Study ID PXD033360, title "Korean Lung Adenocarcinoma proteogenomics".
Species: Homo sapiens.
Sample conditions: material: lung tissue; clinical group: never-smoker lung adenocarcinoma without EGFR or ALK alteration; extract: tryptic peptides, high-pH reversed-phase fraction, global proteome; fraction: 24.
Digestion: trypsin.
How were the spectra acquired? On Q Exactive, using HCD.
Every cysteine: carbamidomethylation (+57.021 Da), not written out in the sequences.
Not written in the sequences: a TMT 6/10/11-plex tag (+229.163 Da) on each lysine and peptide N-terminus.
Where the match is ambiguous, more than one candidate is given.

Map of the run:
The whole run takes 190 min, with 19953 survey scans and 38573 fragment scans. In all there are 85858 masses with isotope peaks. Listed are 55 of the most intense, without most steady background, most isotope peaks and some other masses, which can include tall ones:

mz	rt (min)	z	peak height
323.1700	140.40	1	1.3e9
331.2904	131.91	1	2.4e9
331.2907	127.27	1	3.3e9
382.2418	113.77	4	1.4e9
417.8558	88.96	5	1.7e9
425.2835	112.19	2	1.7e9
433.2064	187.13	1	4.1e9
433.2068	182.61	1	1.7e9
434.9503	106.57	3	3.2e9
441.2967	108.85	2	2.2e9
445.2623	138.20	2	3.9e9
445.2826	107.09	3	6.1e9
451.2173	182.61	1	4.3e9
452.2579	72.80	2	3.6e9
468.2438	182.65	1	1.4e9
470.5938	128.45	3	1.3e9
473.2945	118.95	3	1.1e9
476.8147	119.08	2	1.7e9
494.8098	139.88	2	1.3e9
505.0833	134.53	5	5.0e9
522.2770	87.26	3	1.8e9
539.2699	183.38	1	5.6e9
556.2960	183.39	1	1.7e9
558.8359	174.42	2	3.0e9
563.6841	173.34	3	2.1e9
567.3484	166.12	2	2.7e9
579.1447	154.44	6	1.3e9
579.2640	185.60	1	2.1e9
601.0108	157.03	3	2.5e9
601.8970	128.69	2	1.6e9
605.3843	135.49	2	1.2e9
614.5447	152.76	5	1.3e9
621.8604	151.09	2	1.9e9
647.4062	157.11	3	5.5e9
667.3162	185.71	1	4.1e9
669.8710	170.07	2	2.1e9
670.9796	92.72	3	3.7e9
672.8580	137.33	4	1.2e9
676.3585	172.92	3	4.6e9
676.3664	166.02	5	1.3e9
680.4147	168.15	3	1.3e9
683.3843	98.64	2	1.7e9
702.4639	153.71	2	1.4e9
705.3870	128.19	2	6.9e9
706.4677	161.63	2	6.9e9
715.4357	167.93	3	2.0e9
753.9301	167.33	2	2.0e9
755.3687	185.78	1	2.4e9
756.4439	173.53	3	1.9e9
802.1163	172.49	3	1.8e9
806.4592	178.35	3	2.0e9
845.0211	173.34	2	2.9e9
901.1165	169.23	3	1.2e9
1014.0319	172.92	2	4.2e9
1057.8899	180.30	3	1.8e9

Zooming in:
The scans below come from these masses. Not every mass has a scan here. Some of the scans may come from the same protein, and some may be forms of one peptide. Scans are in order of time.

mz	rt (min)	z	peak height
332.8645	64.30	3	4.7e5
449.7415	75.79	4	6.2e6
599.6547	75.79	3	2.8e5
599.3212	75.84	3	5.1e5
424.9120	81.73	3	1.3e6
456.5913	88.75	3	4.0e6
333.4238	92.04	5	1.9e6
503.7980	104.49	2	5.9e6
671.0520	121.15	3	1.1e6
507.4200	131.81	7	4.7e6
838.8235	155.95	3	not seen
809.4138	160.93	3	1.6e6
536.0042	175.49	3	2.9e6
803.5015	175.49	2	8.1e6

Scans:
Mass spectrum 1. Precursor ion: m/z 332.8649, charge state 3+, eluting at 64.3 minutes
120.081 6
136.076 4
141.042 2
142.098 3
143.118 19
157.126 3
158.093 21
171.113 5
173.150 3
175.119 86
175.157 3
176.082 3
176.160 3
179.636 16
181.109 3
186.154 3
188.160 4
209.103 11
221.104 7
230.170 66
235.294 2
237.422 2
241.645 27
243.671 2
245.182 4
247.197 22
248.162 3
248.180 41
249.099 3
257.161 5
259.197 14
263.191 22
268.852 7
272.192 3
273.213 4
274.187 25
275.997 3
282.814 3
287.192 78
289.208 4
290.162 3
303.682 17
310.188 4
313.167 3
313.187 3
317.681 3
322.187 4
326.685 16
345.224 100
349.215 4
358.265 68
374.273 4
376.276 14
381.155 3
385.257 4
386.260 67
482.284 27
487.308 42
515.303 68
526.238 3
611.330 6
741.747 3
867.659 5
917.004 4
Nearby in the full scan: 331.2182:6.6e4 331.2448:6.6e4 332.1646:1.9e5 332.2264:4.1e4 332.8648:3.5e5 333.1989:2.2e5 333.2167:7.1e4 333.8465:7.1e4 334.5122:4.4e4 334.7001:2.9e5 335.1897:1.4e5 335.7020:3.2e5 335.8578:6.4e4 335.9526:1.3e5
Fragment matches:
m/z 175.119: y_1
m/z 274.187: y_2
m/z 345.224: y_3
m/z 482.284: y_4
m/z 241.645: y_4^2
m/z 611.330: y_5
m/z 287.192: b_1
m/z 386.260: b_2
m/z 515.303: b_3
m/z 326.685: b_4^2
m/z 158.093: y_1-NH3
m/z 257.161: y_2-NH3
m/z 317.681: b_4-H2O^2
m/z 259.197: a_1
m/z 358.265: a_2
m/z 487.308: a_3
m/z 143.118: internal-AV-CO
m/z 171.113: internal-AV
m/z 181.109: internal-HA-CO
m/z 209.103: internal-HA
m/z 230.170: whole tag
Possible identities: {"GVEHAVR": 0.99}

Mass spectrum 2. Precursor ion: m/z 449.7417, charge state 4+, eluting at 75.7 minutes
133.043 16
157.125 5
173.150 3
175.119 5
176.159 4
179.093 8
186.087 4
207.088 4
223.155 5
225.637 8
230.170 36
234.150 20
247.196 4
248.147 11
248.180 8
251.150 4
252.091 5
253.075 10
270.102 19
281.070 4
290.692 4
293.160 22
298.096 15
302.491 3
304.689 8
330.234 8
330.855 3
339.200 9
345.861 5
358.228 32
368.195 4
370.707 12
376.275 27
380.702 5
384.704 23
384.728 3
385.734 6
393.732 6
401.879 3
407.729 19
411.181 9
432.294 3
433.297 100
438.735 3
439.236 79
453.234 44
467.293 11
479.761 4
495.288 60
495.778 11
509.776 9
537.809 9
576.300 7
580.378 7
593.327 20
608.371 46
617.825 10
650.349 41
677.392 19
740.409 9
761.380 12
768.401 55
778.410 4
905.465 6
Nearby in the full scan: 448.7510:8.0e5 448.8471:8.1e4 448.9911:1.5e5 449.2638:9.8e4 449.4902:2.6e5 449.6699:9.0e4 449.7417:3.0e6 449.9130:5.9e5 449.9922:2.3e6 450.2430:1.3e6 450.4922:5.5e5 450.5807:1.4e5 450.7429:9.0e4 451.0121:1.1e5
Fragment matches:
m/z 376.275: y_1
m/z 433.297: y_2
m/z 593.327: y_3
m/z 650.349: y_4
m/z 778.410: y_5
m/z 358.228: b_1
m/z 495.288: b_2
m/z 248.147: b_2^2
m/z 608.371: b_3
m/z 304.689: b_3^2
m/z 768.401: b_4
m/z 384.704: b_4^2
m/z 905.465: b_5
m/z 453.234: b_5^2
m/z 302.491: b_5^3
m/z 509.776: b_6^2
m/z 401.879: b_8^3
m/z 576.300: y_3-NH3
m/z 761.380: y_5-NH3
m/z 330.234: a_1
m/z 467.293: a_2
m/z 580.378: a_3
m/z 740.409: a_4
m/z 186.087: internal-QG
m/z 223.155: internal-HI-CO
m/z 251.150: internal-HI
m/z 270.102: internal-CH-CO
m/z 298.096: internal-CH
m/z 411.181: internal-HIC
m/z 133.043: immonium C(cam)
m/z 230.170: whole tag
Possible identities: {"QHICHIQGCGK": 0.99}

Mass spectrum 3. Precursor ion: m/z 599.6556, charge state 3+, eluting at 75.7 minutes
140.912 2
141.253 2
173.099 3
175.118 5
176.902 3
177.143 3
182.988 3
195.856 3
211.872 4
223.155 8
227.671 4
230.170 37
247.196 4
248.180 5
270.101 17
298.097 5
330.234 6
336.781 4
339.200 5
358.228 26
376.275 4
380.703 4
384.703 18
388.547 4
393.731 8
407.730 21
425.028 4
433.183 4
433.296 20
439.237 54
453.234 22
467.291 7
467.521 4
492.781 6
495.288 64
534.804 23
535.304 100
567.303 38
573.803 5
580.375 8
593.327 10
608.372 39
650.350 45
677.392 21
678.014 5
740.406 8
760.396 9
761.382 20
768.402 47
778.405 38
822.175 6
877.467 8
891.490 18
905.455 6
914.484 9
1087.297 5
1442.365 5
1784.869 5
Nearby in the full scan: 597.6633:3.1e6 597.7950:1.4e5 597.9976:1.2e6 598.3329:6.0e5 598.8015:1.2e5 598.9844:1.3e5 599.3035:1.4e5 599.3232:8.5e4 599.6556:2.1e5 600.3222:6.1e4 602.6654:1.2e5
Fragment matches:
m/z 376.275: y_1
m/z 433.296: y_2
m/z 593.327: y_3
m/z 650.350: y_4
m/z 778.405: y_5
m/z 891.490: y_6
m/z 358.228: b_1
m/z 495.288: b_2
m/z 608.372: b_3
m/z 768.402: b_4
m/z 384.703: b_4^2
m/z 905.455: b_5
m/z 453.234: b_5^2
m/z 573.803: b_7^2
m/z 761.382: y_5-NH3
m/z 330.234: a_1
m/z 467.291: a_2
m/z 580.375: a_3
m/z 740.406: a_4
m/z 877.467: a_5
m/z 270.101: internal-CH-CO
m/z 298.097: internal-CH
m/z 230.170: whole tag
Possible identities: {"QHICHIQGCGK as its M+1 isotope": 0.99}

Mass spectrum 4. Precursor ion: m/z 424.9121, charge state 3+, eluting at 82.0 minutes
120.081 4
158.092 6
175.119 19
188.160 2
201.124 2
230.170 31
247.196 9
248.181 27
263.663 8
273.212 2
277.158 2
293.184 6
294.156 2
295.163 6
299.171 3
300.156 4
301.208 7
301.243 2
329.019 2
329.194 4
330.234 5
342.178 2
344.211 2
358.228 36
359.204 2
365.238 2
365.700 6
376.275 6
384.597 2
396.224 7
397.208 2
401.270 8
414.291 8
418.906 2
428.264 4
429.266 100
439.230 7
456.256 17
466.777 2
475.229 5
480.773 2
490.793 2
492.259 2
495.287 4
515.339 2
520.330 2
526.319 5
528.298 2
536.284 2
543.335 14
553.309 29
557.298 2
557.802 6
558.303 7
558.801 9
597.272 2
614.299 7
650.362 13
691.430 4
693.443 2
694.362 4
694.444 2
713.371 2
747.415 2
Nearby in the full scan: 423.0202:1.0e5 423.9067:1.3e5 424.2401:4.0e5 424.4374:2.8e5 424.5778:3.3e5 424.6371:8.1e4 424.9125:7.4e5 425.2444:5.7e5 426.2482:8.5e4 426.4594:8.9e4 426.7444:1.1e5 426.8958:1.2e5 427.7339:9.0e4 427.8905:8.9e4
Fragment matches:
m/z 175.119: y_1
m/z 359.204: y_3
m/z 456.256: y_4
m/z 553.309: y_5
m/z 277.158: y_5^2
m/z 650.362: y_6
m/z 747.415: y_7
m/z 358.228: b_1
m/z 429.266: b_2
m/z 526.319: b_3
m/z 158.092: y_1-NH3
m/z 342.178: y_3-NH3
m/z 439.230: y_4-NH3
m/z 536.284: y_5-NH3
m/z 365.700: y_7-NH3^2
m/z 330.234: a_1
m/z 401.270: a_2
m/z 418.906: p-H2O^3
m/z 230.170: whole tag
Possible identities: {"QAPPPPPPSR": 0.99}

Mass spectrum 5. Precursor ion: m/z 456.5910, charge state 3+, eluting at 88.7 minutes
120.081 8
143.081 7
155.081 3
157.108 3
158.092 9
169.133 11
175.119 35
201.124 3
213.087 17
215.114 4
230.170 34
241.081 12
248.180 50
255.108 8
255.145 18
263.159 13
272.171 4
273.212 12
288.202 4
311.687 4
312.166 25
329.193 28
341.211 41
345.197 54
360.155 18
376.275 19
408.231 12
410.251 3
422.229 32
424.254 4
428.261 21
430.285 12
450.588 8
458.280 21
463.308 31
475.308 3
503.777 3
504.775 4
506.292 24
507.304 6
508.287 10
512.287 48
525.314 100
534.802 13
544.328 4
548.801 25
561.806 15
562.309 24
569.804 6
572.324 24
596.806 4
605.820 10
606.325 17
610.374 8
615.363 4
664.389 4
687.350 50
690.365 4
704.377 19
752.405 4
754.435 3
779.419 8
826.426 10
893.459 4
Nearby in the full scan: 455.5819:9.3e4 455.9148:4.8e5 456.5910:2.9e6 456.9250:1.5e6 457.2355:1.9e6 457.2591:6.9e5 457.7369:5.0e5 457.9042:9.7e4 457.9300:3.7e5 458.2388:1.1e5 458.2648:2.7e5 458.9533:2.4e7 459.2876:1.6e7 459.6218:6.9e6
Fragment matches:
m/z 175.119: y_1
m/z 272.171: y_2
m/z 329.193: y_3
m/z 428.261: y_4
m/z 525.314: y_5
m/z 263.159: y_5^2
m/z 341.211: y_6^2
m/z 512.287: y_9^2
m/z 345.197: b_1
m/z 458.280: b_2
m/z 572.324: b_3
m/z 687.350: b_4
m/z 422.229: b_5^2
m/z 548.801: b_8^2
m/z 157.108: y_1-H2O
m/z 158.092: y_1-NH3
m/z 255.145: y_2-NH3
m/z 312.166: y_3-NH3
m/z 410.251: y_4-H2O
m/z 508.287: y_5-NH3
m/z 664.389: y_6-NH3
m/z 779.419: y_7-NH3
m/z 893.459: y_8-NH3
m/z 503.777: y_9-NH3^2
m/z 826.426: b_5-NH3
m/z 430.285: a_2
m/z 544.328: a_3
m/z 450.588: p-H2O^3
m/z 155.081: internal-GP
m/z 230.170: whole tag
Possible identities: {"DLNDRPVGPR": 0.99}

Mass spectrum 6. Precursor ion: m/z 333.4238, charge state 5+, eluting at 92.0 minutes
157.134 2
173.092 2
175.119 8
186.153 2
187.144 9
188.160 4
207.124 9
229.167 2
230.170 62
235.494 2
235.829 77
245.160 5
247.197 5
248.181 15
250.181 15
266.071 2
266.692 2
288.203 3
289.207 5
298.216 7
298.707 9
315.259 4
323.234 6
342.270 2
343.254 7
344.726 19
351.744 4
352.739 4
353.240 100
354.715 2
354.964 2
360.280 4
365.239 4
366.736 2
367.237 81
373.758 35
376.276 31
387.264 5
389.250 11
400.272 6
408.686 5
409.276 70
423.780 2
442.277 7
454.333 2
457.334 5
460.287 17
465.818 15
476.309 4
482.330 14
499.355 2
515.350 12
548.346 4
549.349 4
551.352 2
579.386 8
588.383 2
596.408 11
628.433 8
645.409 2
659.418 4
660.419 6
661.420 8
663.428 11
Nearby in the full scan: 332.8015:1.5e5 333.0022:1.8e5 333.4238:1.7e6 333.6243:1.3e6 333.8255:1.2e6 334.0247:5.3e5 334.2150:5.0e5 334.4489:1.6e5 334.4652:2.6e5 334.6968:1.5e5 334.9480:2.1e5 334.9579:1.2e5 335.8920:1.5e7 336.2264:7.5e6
Fragment matches:
m/z 376.276: y_1
m/z 266.692: y_2^2
m/z 323.234: y_3^2
m/z 373.758: y_4^2
m/z 409.276: y_5^2
m/z 465.818: y_6^2
m/z 343.254: b_1
m/z 499.355: b_2
m/z 250.181: b_2^2
m/z 596.408: b_3
m/z 298.707: b_3^2
m/z 367.237: b_4^2
m/z 245.160: b_4^3
m/z 423.780: b_5^2
m/z 515.350: y_2-NH3
m/z 628.433: y_3-NH3
m/z 400.272: y_5-H2O^2
m/z 482.330: b_2-NH3
m/z 579.386: b_3-NH3
m/z 315.259: a_1
m/z 173.092: internal-AT
m/z 442.277: internal-ATLR
m/z 230.170: whole tag
Possible identities: {"IRPHIATLRK": 0.99}

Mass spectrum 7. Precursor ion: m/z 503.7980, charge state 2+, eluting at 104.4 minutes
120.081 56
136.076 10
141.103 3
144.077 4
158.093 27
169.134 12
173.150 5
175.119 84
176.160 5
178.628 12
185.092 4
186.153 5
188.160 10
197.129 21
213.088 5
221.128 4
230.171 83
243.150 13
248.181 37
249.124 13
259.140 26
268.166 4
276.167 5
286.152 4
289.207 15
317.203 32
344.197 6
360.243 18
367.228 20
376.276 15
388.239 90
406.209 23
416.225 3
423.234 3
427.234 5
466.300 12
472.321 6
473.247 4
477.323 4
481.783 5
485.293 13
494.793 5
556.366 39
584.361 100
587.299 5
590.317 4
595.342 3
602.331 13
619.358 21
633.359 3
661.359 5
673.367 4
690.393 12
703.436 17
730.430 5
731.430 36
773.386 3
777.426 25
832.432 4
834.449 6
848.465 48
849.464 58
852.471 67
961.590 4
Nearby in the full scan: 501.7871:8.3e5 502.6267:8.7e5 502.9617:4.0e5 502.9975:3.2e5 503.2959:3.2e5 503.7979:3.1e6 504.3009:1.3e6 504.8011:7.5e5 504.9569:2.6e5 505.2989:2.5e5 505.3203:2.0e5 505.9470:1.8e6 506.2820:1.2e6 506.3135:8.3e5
Fragment matches:
m/z 175.119: y_1
m/z 276.167: y_2
m/z 423.234: y_3
m/z 619.358: y_5
m/z 690.393: y_6
m/z 317.203: b_1
m/z 388.239: b_2
m/z 485.293: b_3
m/z 584.361: b_4
m/z 731.430: b_5
m/z 158.093: y_1-NH3
m/z 259.140: y_2-NH3
m/z 406.209: y_3-NH3
m/z 602.331: y_5-NH3
m/z 673.367: y_6-NH3
m/z 289.207: a_1
m/z 360.243: a_2
m/z 556.366: a_4
m/z 703.436: a_5
m/z 494.793: p-H2O^2
m/z 169.134: internal-PV-CO
m/z 197.129: internal-PV
m/z 221.128: internal-FT-CO
m/z 249.124: internal-FT
m/z 268.166: internal-APV
m/z 344.197: internal-PVF
m/z 120.081: immonium F
m/z 230.171: whole tag
Possible identities: {"SAPVFTR": 0.99}

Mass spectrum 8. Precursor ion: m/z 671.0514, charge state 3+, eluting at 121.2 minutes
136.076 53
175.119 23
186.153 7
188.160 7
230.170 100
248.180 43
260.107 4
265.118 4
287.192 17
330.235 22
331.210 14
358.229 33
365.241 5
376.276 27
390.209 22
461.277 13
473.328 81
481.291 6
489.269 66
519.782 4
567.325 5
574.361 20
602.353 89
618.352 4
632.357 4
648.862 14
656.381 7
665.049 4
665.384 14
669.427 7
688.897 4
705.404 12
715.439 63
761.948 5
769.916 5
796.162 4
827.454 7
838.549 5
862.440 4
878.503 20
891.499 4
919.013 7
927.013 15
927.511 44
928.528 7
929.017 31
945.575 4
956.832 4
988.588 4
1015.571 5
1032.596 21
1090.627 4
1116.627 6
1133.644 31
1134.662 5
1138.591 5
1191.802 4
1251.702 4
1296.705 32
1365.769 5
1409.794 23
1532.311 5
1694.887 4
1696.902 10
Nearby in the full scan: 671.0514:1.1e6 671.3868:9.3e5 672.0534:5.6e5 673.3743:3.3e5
Fragment matches:
m/z 376.276: y_1
m/z 473.328: y_2
m/z 945.575: y_7
m/z 1032.596: y_8
m/z 1133.644: y_9
m/z 567.325: y_9^2
m/z 1296.705: y_10
m/z 648.862: y_10^2
m/z 1409.794: y_11
m/z 705.404: y_11^2
m/z 761.948: y_12^2
m/z 827.454: y_13^2
m/z 287.192: b_1
m/z 358.229: b_2
m/z 489.269: b_3
m/z 602.353: b_4
m/z 715.439: b_5
m/z 878.503: b_6
m/z 769.916: b_13^2
m/z 669.427: y_4-NH3
m/z 928.528: y_7-NH3
m/z 1015.571: y_8-NH3
m/z 1116.627: y_9-NH3
m/z 330.235: a_2
m/z 461.277: a_3
m/z 574.361: a_4
m/z 665.049: p-H2O^3
m/z 665.384: p-NH3^3
m/z 265.118: internal-YT
m/z 136.076: immonium Y
m/z 230.170: whole tag
Possible identities: {"GAMIIYTSGTTGRPK": 0.99}

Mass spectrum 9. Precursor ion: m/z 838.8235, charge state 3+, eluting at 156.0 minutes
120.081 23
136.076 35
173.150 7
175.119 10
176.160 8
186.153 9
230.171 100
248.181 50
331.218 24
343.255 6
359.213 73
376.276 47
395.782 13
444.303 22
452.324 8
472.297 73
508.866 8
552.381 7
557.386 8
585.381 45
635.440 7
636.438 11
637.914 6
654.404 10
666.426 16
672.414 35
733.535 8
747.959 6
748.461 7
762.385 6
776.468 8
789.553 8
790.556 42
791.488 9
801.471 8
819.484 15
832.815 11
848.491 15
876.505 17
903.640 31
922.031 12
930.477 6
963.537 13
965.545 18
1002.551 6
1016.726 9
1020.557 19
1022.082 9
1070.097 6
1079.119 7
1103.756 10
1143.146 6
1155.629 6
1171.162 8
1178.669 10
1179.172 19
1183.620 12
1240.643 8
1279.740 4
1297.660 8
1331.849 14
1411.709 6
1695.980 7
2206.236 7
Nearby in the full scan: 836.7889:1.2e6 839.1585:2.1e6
Fragment matches:
m/z 376.276: y_1
m/z 733.535: y_2
m/z 790.556: y_3
m/z 395.782: y_3^2
m/z 903.640: y_4
m/z 452.324: y_4^2
m/z 1016.726: y_5
m/z 508.866: y_5^2
m/z 1103.756: y_6
m/z 552.381: y_6^2
m/z 637.914: y_8^2
m/z 1331.849: y_9
m/z 666.426: y_9^2
m/z 747.959: y_10^2
m/z 776.468: y_11^2
m/z 1695.980: y_13
m/z 848.491: y_13^2
m/z 922.031: y_14^2
m/z 965.545: y_15^2
m/z 1022.082: y_16^2
m/z 359.213: b_1
m/z 472.297: b_2
m/z 585.381: b_3
m/z 672.414: b_4
m/z 819.484: b_5
m/z 876.505: b_6
m/z 963.537: b_7
m/z 1020.557: b_8
m/z 1183.620: b_9
m/z 1240.643: b_10
m/z 1297.660: b_11
m/z 1411.709: b_12
m/z 1070.097: b_17^2
m/z 654.404: b_4-H2O
m/z 801.471: b_5-H2O
m/z 1002.551: b_8-H2O
m/z 331.218: a_1
m/z 444.303: a_2
m/z 557.386: a_3
m/z 791.488: a_5
m/z 1155.629: a_9
m/z 832.815: p-H2O^3
m/z 120.081: immonium F
m/z 136.076: immonium Y
m/z 230.171: whole tag
m/z 748.461: y_10^2 M+1
Possible identities: {"EIISFGSGYGGNSLLGKK": 0.99}

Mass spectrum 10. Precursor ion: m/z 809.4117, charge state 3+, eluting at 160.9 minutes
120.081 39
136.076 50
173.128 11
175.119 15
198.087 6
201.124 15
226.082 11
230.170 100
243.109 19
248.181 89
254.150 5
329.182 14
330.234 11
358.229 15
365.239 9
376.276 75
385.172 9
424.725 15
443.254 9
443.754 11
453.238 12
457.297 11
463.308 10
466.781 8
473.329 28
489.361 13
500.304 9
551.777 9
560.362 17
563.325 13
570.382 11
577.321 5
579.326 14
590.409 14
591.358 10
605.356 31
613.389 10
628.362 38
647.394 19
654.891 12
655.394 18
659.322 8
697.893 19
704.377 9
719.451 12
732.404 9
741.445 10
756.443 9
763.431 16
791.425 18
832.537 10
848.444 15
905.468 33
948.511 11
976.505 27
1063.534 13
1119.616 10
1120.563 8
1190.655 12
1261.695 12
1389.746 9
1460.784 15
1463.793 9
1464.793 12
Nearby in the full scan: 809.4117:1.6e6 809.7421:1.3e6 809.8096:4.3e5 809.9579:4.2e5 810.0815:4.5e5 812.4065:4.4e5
Fragment matches: none
Possible identities: unidentified

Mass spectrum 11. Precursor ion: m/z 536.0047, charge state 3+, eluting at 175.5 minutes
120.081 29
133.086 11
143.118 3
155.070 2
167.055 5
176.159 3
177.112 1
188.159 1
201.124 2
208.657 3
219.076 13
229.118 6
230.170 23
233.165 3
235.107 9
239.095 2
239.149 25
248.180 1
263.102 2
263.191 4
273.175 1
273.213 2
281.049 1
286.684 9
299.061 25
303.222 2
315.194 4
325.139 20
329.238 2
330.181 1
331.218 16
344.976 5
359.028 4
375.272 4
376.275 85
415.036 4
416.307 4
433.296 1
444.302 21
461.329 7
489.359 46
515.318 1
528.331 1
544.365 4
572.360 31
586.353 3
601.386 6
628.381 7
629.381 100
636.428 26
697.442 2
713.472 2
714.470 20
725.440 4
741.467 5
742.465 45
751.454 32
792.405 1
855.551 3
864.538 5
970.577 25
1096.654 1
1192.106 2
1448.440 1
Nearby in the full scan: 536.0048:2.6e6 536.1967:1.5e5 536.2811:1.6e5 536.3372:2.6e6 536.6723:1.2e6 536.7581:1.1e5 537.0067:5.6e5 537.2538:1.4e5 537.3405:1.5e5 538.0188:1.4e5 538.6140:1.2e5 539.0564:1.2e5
Fragment matches:
m/z 376.275: y_1
m/z 489.359: y_2
m/z 636.428: y_3
m/z 751.454: y_4
m/z 864.538: y_5
m/z 331.218: b_1
m/z 444.302: b_2
m/z 572.360: b_3
m/z 629.381: b_4
m/z 742.465: b_5
m/z 855.551: b_6
m/z 970.577: b_7
m/z 725.440: b_5-NH3
m/z 303.222: a_1
m/z 416.307: a_2
m/z 544.365: a_3
m/z 601.386: a_4
m/z 714.470: a_5
m/z 201.124: internal-ID-CO
m/z 229.118: internal-ID
m/z 235.107: internal-DF-CO
m/z 263.102: internal-DF
m/z 120.081: immonium F
m/z 230.170: whole tag
Possible identities: {"TIQGLIDFIK": 0.99}

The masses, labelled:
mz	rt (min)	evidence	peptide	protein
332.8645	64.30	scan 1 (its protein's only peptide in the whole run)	GVEHAVR	CCDC61 (rests on one peptide)
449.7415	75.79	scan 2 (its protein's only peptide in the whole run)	QHICHIQGCGK	SP1 (rests on one peptide)
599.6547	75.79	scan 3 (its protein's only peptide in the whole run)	QHICHIQGCGK as its M+1 isotope	SP1 (rests on one peptide)
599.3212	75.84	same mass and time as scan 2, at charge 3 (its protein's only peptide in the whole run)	QHICHIQGCGK	SP1 (rests on one peptide)
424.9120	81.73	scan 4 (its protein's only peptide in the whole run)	QAPPPPPPSR	WASL (rests on one peptide)
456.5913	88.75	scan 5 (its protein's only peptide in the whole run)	DLNDRPVGPR	RBM12B (rests on one peptide)
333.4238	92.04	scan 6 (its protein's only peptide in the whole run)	IRPHIATLRK	PUM1 (rests on one peptide)
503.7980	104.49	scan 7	SAPVFTR	ACSF3
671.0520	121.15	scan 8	GAMIIYTSGTTGRPK	ACSF3
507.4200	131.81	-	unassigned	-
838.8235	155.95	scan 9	EIISFGSGYGGNSLLGKK	PCK2 (or a close relative)
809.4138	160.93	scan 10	unassigned	-
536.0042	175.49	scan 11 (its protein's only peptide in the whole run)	TIQGLIDFIK	ATG12 (rests on one peptide)
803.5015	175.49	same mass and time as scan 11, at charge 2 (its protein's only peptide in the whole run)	TIQGLIDFIK	ATG12 (rests on one peptide)

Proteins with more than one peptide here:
- Scans 7 and 8: 2 peptides of Malonate--CoA ligase ACSF3, mitochondrial (ACSF3, Q4G176). These scans cover residues 43-49 and 196-210 of its 576 residues.